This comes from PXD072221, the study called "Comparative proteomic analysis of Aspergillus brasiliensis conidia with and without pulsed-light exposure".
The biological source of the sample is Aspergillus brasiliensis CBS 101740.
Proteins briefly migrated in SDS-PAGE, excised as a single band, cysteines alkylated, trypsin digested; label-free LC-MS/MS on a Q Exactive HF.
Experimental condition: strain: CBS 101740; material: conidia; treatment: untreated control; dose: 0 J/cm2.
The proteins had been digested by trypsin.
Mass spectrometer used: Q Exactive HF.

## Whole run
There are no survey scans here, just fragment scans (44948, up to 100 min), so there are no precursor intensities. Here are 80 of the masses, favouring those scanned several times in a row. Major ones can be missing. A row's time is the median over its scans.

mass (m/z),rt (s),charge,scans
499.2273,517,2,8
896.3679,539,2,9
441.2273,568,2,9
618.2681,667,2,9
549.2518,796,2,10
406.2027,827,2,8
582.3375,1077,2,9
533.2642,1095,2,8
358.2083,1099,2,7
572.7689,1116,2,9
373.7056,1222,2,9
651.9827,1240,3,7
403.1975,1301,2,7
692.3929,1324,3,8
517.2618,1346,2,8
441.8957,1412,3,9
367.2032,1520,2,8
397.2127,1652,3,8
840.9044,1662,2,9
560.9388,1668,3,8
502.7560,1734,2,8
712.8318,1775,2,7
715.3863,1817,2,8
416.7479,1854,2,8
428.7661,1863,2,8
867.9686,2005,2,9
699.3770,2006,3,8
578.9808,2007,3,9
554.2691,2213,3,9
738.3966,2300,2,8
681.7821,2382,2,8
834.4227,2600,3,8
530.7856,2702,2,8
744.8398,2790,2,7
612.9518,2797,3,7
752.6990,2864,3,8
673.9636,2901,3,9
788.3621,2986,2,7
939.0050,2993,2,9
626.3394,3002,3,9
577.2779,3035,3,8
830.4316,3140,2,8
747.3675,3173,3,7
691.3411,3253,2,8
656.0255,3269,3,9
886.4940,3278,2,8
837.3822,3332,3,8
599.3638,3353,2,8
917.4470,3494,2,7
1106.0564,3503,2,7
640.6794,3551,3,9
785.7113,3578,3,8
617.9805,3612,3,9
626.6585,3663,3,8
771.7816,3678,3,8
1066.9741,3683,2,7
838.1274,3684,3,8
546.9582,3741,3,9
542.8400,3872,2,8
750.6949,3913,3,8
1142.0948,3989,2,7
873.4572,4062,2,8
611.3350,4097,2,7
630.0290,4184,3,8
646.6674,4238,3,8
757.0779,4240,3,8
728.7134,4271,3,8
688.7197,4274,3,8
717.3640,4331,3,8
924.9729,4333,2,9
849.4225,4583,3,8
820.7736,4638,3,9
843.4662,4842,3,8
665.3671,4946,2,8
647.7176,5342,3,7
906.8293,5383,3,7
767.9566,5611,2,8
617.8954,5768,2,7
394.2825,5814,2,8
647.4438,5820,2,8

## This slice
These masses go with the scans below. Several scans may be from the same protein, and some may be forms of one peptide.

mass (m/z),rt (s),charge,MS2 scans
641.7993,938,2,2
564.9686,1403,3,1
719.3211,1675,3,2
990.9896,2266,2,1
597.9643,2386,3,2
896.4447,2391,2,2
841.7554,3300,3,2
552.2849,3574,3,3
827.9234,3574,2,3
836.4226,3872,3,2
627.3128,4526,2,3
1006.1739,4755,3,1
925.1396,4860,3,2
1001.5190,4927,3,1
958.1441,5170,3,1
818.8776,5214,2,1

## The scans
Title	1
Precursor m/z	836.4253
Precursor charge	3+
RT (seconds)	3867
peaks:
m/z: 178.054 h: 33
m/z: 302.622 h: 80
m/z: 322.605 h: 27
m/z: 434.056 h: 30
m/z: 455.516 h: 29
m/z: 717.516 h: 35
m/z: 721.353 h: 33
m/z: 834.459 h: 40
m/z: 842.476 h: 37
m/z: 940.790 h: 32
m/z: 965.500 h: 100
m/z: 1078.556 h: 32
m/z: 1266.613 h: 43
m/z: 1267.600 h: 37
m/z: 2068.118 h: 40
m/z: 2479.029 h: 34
Fragment annotation: 834.46 y(7)+, 965.50 y(8)+ +M, 721.35 y(12)++, 1266.61 b(11)+
Sequence: ILQHMVDTQAEYIMELTDKTK - 0.60
Protein: UTP--glucose-1-phosphate uridylyltransferase (ASPBRDRAFT_59659, A0A1L9U4G0), if the peptide is right

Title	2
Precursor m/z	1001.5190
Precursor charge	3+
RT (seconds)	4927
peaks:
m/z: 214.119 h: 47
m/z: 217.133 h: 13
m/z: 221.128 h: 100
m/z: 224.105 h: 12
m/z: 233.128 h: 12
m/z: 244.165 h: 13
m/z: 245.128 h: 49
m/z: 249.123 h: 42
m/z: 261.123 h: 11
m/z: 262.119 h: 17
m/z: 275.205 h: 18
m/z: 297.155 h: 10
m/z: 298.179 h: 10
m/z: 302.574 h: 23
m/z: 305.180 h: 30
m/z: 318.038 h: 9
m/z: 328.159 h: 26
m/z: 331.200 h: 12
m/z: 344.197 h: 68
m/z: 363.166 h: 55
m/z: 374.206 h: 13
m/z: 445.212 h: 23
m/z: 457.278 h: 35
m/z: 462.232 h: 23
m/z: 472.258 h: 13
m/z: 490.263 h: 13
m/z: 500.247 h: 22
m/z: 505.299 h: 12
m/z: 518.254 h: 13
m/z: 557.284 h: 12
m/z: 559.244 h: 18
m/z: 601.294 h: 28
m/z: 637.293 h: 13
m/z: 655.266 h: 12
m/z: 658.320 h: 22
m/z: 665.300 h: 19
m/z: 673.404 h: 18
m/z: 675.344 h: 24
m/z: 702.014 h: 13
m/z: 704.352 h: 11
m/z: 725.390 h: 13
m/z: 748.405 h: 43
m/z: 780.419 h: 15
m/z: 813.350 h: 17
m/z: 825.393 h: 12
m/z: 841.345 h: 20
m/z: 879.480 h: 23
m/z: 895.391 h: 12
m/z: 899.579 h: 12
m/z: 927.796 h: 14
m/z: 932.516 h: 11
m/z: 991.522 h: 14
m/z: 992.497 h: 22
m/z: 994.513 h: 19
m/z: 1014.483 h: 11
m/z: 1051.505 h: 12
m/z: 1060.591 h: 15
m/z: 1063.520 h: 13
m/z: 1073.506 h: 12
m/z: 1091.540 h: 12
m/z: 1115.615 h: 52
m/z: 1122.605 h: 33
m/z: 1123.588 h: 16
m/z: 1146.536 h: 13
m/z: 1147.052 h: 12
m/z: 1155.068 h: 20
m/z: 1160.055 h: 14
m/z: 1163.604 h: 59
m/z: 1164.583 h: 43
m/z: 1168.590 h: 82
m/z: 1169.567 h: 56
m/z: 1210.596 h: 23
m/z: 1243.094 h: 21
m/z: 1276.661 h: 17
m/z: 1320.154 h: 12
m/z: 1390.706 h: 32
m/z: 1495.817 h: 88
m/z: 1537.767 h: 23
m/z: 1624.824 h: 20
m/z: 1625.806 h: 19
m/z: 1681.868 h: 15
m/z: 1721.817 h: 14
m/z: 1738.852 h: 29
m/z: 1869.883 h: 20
Fragment annotation: 275.21 y(2)+ +KK, 1060.59 y(9)+, 1276.66 y(11)+ +TD, 1390.71 y(12)+ +N, 1537.77 y(13)+ +F, 1624.82 y(14)+ +S, 1738.85 y(15)+ +N, 1869.88 y(16)+ +M, 1163.60 y(20)++, 249.12 b(2)+ +TF, 363.17 b(3)+ +N, 462.23 b(4)+ +V, 675.34 b(6)+ +NV, 1721.82 y(15)-NH3+, 1155.07 y(20)-NH3++, 445.21 b(4)-NH3+, 559.24 b(5)-NH3+, 658.32 b(6)-NH3+, 221.13 a(2)+, 328.16 int(NVN), 344.20 int(VPF), 457.28 int(PFVL)
Sequence: TFNVNVPFVLMNSFNTDQDTQSIIKK via the M+2 peak - 0.90
Protein: UTP--glucose-1-phosphate uridylyltransferase (ASPBRDRAFT_59659, A0A1L9U4G0)

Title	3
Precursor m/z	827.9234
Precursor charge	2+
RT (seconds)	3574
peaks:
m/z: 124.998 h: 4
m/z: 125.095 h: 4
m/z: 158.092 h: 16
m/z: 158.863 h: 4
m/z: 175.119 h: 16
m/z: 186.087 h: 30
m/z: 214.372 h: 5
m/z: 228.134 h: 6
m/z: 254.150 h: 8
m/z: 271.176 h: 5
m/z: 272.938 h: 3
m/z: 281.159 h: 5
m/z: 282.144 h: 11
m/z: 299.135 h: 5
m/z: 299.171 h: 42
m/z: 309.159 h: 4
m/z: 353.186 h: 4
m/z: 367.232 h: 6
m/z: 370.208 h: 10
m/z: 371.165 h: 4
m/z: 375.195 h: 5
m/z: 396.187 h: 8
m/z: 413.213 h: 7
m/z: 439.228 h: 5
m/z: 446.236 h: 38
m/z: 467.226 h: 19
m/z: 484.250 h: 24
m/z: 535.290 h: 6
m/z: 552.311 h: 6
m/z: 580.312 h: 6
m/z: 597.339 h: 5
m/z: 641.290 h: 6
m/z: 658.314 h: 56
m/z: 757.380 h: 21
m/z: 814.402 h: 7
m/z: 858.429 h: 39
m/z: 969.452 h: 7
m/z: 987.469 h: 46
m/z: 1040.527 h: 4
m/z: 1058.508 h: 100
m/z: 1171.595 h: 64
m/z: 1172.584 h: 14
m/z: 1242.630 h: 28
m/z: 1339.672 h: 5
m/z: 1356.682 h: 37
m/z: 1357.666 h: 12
Fragment annotation: 175.12 y(1)+ +R, 375.20 y(3)+ +AE, 446.24 y(4)+ +A, 658.31 y(6)+ +PD, 757.38 y(7)+ +V, 858.43 y(8)+ +T, 987.47 y(9)+ +E, 1058.51 y(10)+ +A, 1171.60 y(11)+ +L, 1242.63 y(12)+ +A, 1356.68 y(13)+ +N, 186.09 b(2)+ +NA, 299.17 b(3)+ +L, 413.21 b(4)+ +N, 484.25 b(5)+ +A, 597.34 b(6)+ +L, 641.29 y(6)-NH3+, 281.16 b(3)-H2O+, 282.14 b(3)-NH3+, 396.19 b(4)-NH3+, 467.23 b(5)-NH3+, 580.31 b(6)-NH3+, 158.09 a(2)+, 271.18 a(3)+, 228.13 int(LN), 370.21 int(ALNA)
Sequence: NALNALAETVPDAAER - 0.99
Protein: UTP--glucose-1-phosphate uridylyltransferase (ASPBRDRAFT_59659, A0A1L9U4G0)

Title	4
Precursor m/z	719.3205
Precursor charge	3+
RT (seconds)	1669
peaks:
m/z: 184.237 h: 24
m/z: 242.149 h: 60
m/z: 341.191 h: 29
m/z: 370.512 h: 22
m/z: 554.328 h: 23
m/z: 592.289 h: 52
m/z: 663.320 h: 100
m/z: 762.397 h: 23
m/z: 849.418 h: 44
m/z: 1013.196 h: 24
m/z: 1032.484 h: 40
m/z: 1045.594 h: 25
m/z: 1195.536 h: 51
Fragment annotation: 592.29 y(5)+, 663.32 y(6)+ +A, 762.40 y(7)+ +V, 849.42 y(8)+ +S, 242.15 int(VAA)
Sequence: SQSHM[+15.9949]AFENASTSVAASQMR - 0.60
Protein: UTP--glucose-1-phosphate uridylyltransferase (ASPBRDRAFT_59659, A0A1L9U4G0), if the peptide is right

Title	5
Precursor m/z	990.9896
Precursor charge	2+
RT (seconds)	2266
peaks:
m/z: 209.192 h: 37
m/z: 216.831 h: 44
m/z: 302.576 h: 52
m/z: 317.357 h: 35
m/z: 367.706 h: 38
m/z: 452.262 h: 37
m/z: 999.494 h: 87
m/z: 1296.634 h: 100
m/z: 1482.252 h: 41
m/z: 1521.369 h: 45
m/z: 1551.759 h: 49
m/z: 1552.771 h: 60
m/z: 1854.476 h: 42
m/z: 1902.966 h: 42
Fragment annotation: 999.49 y(9)+, 1296.63 y(12)+ +PAE, 1551.76 y(15)+ +PGT, 1552.77 y(15)+ isotope
Sequence: AAASQPGTPAEPVPDVTESR via the M+1 peak - 0.60
Protein: HSF-type DNA-binding domain-containing protein (ASPBRDRAFT_24501, A0A1L9UYY3), if the peptide is right

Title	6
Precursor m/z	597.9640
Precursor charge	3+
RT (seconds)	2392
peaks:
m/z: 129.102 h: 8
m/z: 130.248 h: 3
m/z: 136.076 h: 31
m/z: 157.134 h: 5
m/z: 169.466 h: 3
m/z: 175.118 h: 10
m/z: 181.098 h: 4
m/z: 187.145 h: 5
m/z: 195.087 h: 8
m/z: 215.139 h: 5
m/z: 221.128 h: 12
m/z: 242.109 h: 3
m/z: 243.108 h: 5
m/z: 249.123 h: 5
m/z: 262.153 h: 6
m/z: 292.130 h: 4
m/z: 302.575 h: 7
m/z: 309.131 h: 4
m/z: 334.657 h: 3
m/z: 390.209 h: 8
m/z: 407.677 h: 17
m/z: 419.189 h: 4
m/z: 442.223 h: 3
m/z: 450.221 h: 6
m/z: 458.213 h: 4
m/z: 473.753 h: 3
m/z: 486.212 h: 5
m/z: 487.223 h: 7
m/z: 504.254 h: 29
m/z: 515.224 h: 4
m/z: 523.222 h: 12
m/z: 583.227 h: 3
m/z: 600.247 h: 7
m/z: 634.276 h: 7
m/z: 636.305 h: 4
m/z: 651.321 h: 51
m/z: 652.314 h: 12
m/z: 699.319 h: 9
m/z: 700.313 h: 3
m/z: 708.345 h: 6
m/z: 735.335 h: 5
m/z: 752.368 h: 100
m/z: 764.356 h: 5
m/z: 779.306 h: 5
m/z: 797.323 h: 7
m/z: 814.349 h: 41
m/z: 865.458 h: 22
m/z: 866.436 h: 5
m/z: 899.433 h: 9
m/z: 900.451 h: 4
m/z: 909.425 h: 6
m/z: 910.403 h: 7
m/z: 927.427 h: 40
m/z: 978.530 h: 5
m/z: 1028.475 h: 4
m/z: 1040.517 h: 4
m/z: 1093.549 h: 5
Fragment annotation: 175.12 y(1)+ +R, 262.15 y(2)+ +S, 390.21 y(3)+ +Q, 504.25 y(4)+ +N, 651.32 y(5)+ +F, 752.37 y(6)+ +T, 865.46 y(7)+ +I, 978.53 y(8)+ +I, 1093.55 y(9)+ +D, 292.13 b(2)+ +YQ, 486.21 b(4)+ +GH, 600.25 b(5)+ +N, 699.32 b(6)+ +V, 814.35 b(7)+ +D, 407.68 b(7)++, 927.43 b(8)+ +I, 1040.52 b(9)+ +I, 487.22 y(4)-NH3+, 735.34 y(6)-NH3+, 583.23 b(5)-NH3+, 797.32 b(7)-NH3+, 909.43 b(8)-H2O+, 910.40 b(8)-NH3+, 636.31 b(11)-NH3++, 458.21 a(4)+, 899.43 a(8)+, 187.15 int(IT-CO), 195.09 int(GH), 215.14 int(IT), 221.13 int(TF-CO), 243.11 int(NQ), 249.12 int(TF), 309.13 int(GHN), 136.08 Imm-Y
Sequence: YQGHNVDIITFNQSR - 0.99
Protein: UTP--glucose-1-phosphate uridylyltransferase (ASPBRDRAFT_59659, A0A1L9U4G0)

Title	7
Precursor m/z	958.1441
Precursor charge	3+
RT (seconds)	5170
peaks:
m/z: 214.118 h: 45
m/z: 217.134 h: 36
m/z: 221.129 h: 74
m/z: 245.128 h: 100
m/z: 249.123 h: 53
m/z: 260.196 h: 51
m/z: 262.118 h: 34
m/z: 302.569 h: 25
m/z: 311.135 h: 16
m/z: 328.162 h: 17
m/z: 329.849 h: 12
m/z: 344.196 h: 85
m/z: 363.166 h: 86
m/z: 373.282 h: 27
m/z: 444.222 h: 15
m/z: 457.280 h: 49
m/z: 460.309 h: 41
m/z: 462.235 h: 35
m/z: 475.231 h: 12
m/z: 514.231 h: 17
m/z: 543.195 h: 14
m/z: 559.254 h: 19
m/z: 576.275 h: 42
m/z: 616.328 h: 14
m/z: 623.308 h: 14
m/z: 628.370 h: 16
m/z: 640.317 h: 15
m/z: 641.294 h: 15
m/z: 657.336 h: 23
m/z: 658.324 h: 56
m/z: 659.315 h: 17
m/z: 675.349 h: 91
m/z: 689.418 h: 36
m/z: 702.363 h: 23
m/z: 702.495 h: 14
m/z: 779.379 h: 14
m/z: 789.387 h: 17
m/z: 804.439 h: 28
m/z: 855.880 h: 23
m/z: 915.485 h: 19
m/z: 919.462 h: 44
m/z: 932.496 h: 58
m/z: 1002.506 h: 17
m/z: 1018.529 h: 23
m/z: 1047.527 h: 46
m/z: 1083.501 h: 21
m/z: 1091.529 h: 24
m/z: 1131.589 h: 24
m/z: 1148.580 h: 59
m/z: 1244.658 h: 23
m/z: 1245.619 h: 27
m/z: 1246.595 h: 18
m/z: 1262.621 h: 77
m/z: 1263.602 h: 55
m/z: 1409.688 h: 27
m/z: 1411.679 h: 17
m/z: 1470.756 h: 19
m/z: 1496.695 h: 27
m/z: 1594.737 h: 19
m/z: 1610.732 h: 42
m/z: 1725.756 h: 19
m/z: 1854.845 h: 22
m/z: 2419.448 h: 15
Fragment annotation: 260.20 y(2)+ +IK, 373.28 y(3)+ +I, 460.31 y(4)+ +S, 689.42 y(6)+ +TQ, 804.44 y(7)+ +D, 932.50 y(8)+ +Q, 1047.53 y(9)+ +D, 1148.58 y(10)+ +T, 1262.62 y(11)+ +N, 1409.69 y(12)+ +F, 1496.70 y(13)+ +S, 249.12 b(2)+ +TF, 363.17 b(3)+ +N, 462.24 b(4)+ +V, 576.28 b(5)+ +N, 675.35 b(6)+ +V, 919.46 b(8)+ +PF, 1018.53 b(9)+ +V, 915.49 y(8)-NH3+, 623.31 y(11)-NH3++, 444.22 b(4)-H2O+, 559.25 b(5)-NH3+, 657.34 b(6)-H2O+, 658.32 b(6)-NH3+, 1244.66 b(11)-H2O+, 1245.62 b(11)-NH3+, 221.13 a(2)+, 214.12 int(NV), 217.13 int(PF-CO), 245.13 int(PF), 262.12 int(FN), 328.16 int(NVN), 344.20 int(VPF), 457.28 int(PFVL), 475.23 int(FNVN), 702.36 int(PFVLMN)
Sequence: TFNVNVPFVLMNSFNTDQDTQSIIK - 0.99
Protein: UTP--glucose-1-phosphate uridylyltransferase (ASPBRDRAFT_59659, A0A1L9U4G0)

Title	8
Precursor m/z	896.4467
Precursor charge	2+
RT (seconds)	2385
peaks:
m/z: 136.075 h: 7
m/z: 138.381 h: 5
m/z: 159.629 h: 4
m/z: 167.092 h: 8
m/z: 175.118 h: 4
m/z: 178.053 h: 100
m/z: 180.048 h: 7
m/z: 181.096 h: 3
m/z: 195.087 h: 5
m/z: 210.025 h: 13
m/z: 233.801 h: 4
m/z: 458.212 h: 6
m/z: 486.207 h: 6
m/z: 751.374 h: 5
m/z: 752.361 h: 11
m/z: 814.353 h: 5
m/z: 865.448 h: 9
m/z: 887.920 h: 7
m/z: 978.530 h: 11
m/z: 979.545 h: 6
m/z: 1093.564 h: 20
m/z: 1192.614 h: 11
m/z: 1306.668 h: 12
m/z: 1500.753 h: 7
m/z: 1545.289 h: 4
The same neutral mass as scan 6, at another charge and at about the same time. The peaks in common include that scan's b(4)+, b(7)+, y(1)+, y(6)+, y(7)+, y(8)+ and y(9)+.
Fragment annotation: 175.12 y(1)+ +R, 752.36 y(6)+, 865.45 y(7)+ +I, 978.53 y(8)+ +I, 1093.56 y(9)+ +D, 1192.61 y(10)+ +V, 1306.67 y(11)+ +N, 1500.75 y(13)+ +GH, 486.21 b(4)+, 814.35 b(7)+ +NVD, 458.21 a(4)+, 887.92 precursor-NH3++, 136.08 Imm-Y
Sequence: YQGHNVDIITFNQSR - 0.99
Protein: UTP--glucose-1-phosphate uridylyltransferase (ASPBRDRAFT_59659, A0A1L9U4G0)

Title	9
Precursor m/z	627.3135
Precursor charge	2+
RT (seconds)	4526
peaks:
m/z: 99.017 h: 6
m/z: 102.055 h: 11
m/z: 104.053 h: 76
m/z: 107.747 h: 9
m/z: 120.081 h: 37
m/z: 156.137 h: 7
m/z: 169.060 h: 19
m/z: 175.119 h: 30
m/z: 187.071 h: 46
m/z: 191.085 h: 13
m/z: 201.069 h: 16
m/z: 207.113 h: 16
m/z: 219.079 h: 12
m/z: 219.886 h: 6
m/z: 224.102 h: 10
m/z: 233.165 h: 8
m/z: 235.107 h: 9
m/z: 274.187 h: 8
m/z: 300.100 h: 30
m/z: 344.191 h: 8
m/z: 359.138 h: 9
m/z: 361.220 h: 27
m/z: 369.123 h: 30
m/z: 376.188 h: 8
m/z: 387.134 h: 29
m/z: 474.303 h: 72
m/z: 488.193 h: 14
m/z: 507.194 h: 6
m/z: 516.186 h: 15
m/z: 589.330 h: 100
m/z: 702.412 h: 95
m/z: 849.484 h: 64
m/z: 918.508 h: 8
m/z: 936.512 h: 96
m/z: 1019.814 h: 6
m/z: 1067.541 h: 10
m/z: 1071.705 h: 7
Fragment annotation: 175.12 y(1)+ +R, 274.19 y(2)+ +V, 361.22 y(3)+ +S, 474.30 y(4)+ +L, 589.33 y(5)+ +D, 702.41 y(6)+ +L, 849.48 y(7)+ +F, 936.51 y(8)+ +S, 187.07 b(2)+ +EG, 344.19 y(3)-NH3+, 918.51 y(8)-H2O+, 169.06 b(2)-H2O+, 300.10 b(3)-H2O+, 387.13 b(4)-H2O+, 102.06 a(1)+, 191.09 int(MS-CO), 201.07 int(MS-H2O), 207.11 int(SF-CO), 219.08 int(MS), 235.11 int(SF), 376.19 int(FLD), 104.05 Imm-M, 120.08 Imm-F
Sequence: EGMSFLDLSVR - 0.99
Protein: UTP--glucose-1-phosphate uridylyltransferase (ASPBRDRAFT_59659, A0A1L9U4G0)

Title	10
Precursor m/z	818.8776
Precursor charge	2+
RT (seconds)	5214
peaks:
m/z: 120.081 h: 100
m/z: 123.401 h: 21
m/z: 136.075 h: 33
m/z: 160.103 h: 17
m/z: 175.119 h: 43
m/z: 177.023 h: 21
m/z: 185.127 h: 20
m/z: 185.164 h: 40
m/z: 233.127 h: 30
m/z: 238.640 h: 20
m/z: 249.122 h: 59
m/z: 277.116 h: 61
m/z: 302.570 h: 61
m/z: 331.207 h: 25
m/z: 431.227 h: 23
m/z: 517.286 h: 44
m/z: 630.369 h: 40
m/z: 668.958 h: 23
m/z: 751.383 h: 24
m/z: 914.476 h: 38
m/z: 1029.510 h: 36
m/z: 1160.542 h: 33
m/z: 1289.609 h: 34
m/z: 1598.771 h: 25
Fragment annotation: 175.12 y(1)+ +R, 914.48 y(7)+, 1029.51 y(8)+ +D, 1160.54 y(9)+ +M, 1289.61 y(10)+ +E, 277.12 b(2)+ +FE, 249.12 a(2)+, 185.13 int(AL), 120.08 Imm-F
Sequence: FEAEMDNFFALFR - 0.99
Protein: UTP--glucose-1-phosphate uridylyltransferase (ASPBRDRAFT_59659, A0A1L9U4G0)

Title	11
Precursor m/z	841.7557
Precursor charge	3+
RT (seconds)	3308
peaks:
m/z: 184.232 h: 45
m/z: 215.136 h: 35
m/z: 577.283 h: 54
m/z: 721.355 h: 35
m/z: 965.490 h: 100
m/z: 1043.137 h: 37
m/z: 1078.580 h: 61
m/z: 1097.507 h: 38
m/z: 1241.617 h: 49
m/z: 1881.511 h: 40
Fragment annotation: 965.49 y(8)+, 1078.58 y(9)+ +I, 721.36 y(12)++ +AEY, 577.28 b(10)++
Sequence: ILQHM[+15.9949]VDTQAEYIMELTDKTK - 0.60
Protein: UTP--glucose-1-phosphate uridylyltransferase (ASPBRDRAFT_59659, A0A1L9U4G0), if the peptide is right

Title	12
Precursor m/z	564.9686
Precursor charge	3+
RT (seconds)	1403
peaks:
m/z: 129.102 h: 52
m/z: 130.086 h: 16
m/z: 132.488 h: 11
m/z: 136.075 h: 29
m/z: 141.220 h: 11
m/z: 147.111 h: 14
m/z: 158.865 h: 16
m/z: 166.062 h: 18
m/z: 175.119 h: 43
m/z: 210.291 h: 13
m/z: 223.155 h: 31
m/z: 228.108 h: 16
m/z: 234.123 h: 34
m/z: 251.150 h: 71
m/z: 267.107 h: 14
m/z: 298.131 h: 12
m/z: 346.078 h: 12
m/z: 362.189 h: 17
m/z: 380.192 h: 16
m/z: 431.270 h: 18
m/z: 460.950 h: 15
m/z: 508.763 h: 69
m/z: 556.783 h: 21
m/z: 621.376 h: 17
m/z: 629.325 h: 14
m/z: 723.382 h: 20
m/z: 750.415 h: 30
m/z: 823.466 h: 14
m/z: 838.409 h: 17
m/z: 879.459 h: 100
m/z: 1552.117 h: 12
Fragment annotation: 175.12 y(1)+ +R, 431.27 y(4)+ +GKA, 723.38 y(6)+ +YE, 362.19 y(6)++, 838.41 y(7)+ +D, 629.33 b(7)+, 136.08 Imm-Y
Sequence: ADVKGGTIIDYEGKAR - 0.90
Protein: UTP--glucose-1-phosphate uridylyltransferase (ASPBRDRAFT_59659, A0A1L9U4G0)

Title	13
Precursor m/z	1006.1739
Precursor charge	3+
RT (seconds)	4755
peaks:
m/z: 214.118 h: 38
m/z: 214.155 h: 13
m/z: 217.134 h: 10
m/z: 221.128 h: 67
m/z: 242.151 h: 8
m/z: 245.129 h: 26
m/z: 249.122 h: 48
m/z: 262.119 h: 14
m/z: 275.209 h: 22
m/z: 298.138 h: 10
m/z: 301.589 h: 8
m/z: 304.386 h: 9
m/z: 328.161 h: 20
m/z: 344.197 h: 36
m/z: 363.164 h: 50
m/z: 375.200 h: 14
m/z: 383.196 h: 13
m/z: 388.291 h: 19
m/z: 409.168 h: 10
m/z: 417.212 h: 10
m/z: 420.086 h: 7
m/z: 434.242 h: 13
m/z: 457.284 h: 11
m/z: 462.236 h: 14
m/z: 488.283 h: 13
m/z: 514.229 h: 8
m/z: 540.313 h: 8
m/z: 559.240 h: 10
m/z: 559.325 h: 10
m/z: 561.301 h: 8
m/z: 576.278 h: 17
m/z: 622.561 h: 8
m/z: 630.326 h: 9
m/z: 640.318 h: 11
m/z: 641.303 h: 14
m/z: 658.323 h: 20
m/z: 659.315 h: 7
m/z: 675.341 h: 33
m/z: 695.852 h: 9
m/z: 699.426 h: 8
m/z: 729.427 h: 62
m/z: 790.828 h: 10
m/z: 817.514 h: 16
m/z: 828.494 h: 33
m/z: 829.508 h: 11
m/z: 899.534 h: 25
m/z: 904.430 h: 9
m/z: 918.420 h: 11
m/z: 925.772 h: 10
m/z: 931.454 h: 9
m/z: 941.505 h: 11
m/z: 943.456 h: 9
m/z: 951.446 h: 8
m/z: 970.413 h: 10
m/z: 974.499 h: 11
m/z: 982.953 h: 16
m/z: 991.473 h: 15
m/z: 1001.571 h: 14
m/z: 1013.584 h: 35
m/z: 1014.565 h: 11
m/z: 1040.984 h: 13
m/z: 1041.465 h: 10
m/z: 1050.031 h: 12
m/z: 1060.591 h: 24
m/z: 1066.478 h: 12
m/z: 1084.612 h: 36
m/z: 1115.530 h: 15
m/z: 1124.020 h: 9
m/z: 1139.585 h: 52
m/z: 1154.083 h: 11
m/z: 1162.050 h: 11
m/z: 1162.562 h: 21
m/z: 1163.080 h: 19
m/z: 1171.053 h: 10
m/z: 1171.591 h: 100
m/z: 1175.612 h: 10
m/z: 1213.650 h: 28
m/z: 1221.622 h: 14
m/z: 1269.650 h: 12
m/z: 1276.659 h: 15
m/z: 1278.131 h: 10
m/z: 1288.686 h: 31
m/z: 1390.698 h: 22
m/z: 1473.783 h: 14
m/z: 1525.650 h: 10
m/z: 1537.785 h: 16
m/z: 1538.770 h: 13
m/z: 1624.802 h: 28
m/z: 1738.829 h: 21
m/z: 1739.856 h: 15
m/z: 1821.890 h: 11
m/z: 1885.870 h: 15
Compared with scan 7, this peptide measures about 144.09 Da heavier. The peaks in common include scan 7's b(2)+, b(3)+, b(4)+, b(5)+ and b(6)+.
Fragment annotation: 275.21 y(2)+ +KK, 388.29 y(3)+ +I, 817.51 y(7)+, 1060.59 y(9)+ +QD, 1175.61 y(10)+ +D, 1276.66 y(11)+ +T, 1390.70 y(12)+ +N, 695.85 y(12)++, 1537.79 y(13)+ +F, 1624.80 y(14)+ +S, 1738.83 y(15)+ +N, 1885.87 y(16)+ +M[+15.9949], 943.46 y(16)++, 1171.59 y(20)++, 1278.13 y(22)++ +NV, 249.12 b(2)+ +TF, 363.16 b(3)+ +N, 462.24 b(4)+ +V, 576.28 b(5)+ +N, 675.34 b(6)+ +V, 699.43 y(6)-NH3+, 630.33 y(11)-NH3++, 1821.89 y(16)-CH4SO+, 991.47 y(17)-NH3++, 1139.59 y(20)-CH4SO++, 1162.56 y(20)-H2O++, 1163.08 y(20)-NH3++, 1269.65 y(22)-NH3++, 559.24 b(5)-NH3+, 658.32 b(6)-NH3+, 221.13 a(2)+, 214.12 int(NV), 217.13 int(PF-CO), 245.13 int(PF), 262.12 int(FN), 328.16 int(NVN), 344.20 int(VPF)
Sequence: TFNVNVPFVLM[+15.9949]NSFNTDQDTQSIIKK - 0.99
Protein: UTP--glucose-1-phosphate uridylyltransferase (ASPBRDRAFT_59659, A0A1L9U4G0)

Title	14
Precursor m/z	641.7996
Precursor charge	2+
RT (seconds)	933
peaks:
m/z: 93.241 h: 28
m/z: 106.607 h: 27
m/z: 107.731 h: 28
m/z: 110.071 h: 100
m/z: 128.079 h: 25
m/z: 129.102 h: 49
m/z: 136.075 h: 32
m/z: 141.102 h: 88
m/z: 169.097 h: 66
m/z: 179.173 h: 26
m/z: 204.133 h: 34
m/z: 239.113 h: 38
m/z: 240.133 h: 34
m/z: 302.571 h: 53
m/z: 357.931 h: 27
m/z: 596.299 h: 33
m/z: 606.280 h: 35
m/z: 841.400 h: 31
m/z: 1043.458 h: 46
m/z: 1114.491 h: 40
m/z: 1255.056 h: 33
Fragment annotation: 204.13 y(2)+ +GK, 596.30 y(6)+, 841.40 y(9)+ +SAS, 1043.46 y(11)+ +SD, 1114.49 y(12)+ +A, 606.28 y(13)++ +P, 169.10 b(2)+ +AP, 240.13 b(3)+ +A, 129.10 y(1)-H2O+, 141.10 a(2)+
Sequence: APASDSASASSFGK - 0.90
Protein: UTP--glucose-1-phosphate uridylyltransferase (ASPBRDRAFT_59659, A0A1L9U4G0)

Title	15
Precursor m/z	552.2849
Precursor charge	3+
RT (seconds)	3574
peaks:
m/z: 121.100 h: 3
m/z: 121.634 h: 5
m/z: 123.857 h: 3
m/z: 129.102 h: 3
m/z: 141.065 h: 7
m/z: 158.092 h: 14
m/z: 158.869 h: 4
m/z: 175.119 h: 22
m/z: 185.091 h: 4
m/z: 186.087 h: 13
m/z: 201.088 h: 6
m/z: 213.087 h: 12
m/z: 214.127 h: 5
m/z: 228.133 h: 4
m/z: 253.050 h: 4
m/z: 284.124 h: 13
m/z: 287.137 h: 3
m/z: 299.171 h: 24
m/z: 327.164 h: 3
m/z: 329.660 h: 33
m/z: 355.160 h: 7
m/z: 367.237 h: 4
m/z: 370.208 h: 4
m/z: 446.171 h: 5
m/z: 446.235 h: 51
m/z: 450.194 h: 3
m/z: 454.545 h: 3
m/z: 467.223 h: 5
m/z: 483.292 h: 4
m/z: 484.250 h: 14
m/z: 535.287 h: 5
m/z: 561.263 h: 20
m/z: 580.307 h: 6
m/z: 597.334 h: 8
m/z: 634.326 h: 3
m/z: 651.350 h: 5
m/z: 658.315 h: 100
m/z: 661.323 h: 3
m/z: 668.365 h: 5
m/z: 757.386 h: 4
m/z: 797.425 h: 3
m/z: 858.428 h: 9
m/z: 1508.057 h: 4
The same neutral mass as scan 3, in a different charge state and at about the same time. The peaks in common include scan 3's b(3)+, b(5)+, b(6)+, y(1)+, y(4)+, y(6)+, y(7)+ and y(8)+.
Fragment annotation: 175.12 y(1)+ +R, 446.24 y(4)+ +AAE, 561.26 y(5)+ +D, 658.32 y(6)+ +P, 329.66 y(6)++, 757.39 y(7)+ +V, 858.43 y(8)+ +T, 186.09 b(2)+ +NA, 299.17 b(3)+ +L, 484.25 b(5)+ +NA, 597.33 b(6)+ +L, 668.37 b(7)+ +A, 797.43 b(8)+ +E, 287.14 y(2)-NH3+, 467.22 b(5)-NH3+, 580.31 b(6)-NH3+, 651.35 b(7)-NH3+, 158.09 a(2)+, 185.09 int(PD-CO), 201.09 int(AE), 213.09 int(PD), 228.13 int(LN), 284.12 int(PDA), 355.16 int(PDAA), 370.21 int(ALNA)
Sequence: NALNALAETVPDAAER - 0.99
Protein: UTP--glucose-1-phosphate uridylyltransferase (ASPBRDRAFT_59659, A0A1L9U4G0)

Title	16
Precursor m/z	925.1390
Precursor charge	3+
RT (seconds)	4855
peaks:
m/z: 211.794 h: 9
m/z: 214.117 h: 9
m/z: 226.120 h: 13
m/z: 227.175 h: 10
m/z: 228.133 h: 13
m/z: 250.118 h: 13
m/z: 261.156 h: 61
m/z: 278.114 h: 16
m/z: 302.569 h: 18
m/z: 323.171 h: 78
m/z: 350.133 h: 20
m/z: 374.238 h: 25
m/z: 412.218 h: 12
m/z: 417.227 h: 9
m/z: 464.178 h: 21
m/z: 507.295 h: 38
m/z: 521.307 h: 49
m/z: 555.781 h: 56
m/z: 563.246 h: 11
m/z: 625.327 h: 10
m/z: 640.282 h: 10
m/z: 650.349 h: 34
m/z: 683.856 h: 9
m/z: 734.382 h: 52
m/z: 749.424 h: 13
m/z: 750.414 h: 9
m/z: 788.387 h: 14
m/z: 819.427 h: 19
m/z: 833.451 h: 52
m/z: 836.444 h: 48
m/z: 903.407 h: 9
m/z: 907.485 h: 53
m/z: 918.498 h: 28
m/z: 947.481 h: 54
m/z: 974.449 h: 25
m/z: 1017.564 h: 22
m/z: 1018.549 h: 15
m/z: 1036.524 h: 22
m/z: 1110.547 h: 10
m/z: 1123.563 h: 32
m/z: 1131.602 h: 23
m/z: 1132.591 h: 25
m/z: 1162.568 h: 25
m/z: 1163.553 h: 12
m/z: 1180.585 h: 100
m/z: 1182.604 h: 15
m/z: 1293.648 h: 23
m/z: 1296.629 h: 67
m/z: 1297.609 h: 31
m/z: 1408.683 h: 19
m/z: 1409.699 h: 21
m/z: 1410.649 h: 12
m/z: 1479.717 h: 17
Fragment annotation: 261.16 y(2)+ +NK, 374.24 y(3)+ +L, 521.31 y(4)+ +F, 650.35 y(5)+ +E, 749.42 y(6)+ +V, 836.44 y(7)+ +S, 907.49 y(8)+ +A, 1036.52 y(9)+ +E, 1123.56 y(10)+ +S, 1180.59 y(11)+ +G, 1293.65 y(12)+ +L, 1408.68 y(13)+ +D, 1479.72 y(14)+ +A, 507.30 b(5)+, 819.43 b(8)+ +PSQ, 918.50 b(9)+ +V, 1017.56 b(10)+ +V, 1131.60 b(11)+ +N, 1162.57 y(11)-H2O+, 1163.55 y(11)-NH3+, 214.12 int(VN), 228.13 int(QV), 250.12 int(NY-CO), 278.11 int(NY), 323.17 int(PPQ), 350.13 int(YAD), 412.22 int(PSQV), 464.18 int(NYAD), 625.33 int(PSQVVN)
Sequence: IAPPQPSQVVNYADLGSEASVEFLNK - 0.99
Protein: UTP--glucose-1-phosphate uridylyltransferase (ASPBRDRAFT_59659, A0A1L9U4G0)

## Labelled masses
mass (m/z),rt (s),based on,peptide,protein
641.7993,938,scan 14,APASDSASASSFGK,UTP--glucose-1-phosphate uridylyltransferase (A0A1L9U4G0)
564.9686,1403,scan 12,ADVKGGTIIDYEGKAR,UTP--glucose-1-phosphate uridylyltransferase (A0A1L9U4G0)
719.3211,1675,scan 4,SQSHM[+15.9949]AFENASTSVAASQMR (uncertain),"UTP--glucose-1-phosphate uridylyltransferase (A0A1L9U4G0), if the peptide is right"
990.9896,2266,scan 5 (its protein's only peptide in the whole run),AAASQPGTPAEPVPDVTESR via the M+1 peak (uncertain),"HSF-type DNA-binding domain-containing protein (A0A1L9UYY3), if the peptide is right (rests on one peptide)"
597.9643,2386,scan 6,YQGHNVDIITFNQSR,UTP--glucose-1-phosphate uridylyltransferase (A0A1L9U4G0)
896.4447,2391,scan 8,YQGHNVDIITFNQSR,UTP--glucose-1-phosphate uridylyltransferase (A0A1L9U4G0)
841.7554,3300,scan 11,ILQHM[+15.9949]VDTQAEYIMELTDKTK (uncertain),"UTP--glucose-1-phosphate uridylyltransferase (A0A1L9U4G0), if the peptide is right"
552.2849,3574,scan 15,NALNALAETVPDAAER,UTP--glucose-1-phosphate uridylyltransferase (A0A1L9U4G0)
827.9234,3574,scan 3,NALNALAETVPDAAER,UTP--glucose-1-phosphate uridylyltransferase (A0A1L9U4G0)
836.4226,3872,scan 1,ILQHMVDTQAEYIMELTDKTK (uncertain),"UTP--glucose-1-phosphate uridylyltransferase (A0A1L9U4G0), if the peptide is right"
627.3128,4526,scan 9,EGMSFLDLSVR,UTP--glucose-1-phosphate uridylyltransferase (A0A1L9U4G0)
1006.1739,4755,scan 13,TFNVNVPFVLM[+15.9949]NSFNTDQDTQSIIKK,UTP--glucose-1-phosphate uridylyltransferase (A0A1L9U4G0)
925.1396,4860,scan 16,IAPPQPSQVVNYADLGSEASVEFLNK,UTP--glucose-1-phosphate uridylyltransferase (A0A1L9U4G0)
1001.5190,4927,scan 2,TFNVNVPFVLMNSFNTDQDTQSIIKK via the M+2 peak,UTP--glucose-1-phosphate uridylyltransferase (A0A1L9U4G0)
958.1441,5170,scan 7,TFNVNVPFVLMNSFNTDQDTQSIIK,UTP--glucose-1-phosphate uridylyltransferase (A0A1L9U4G0)
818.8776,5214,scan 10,FEAEMDNFFALFR,UTP--glucose-1-phosphate uridylyltransferase (A0A1L9U4G0)

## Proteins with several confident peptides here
- Scans 2, 3, 6, 7, 8, 9, 10, 12, 13, 14, 15 and 16: 9 peptides of UTP--glucose-1-phosphate uridylyltransferase (ASPBRDRAFT_59659, A0A1L9U4G0). These scans cover residues 12-25, 50-65, 68-80, 97-122, 149-159, 167-207 and 296-311 of its 521 residues. Scans 1, 4 and 11 may belong here too.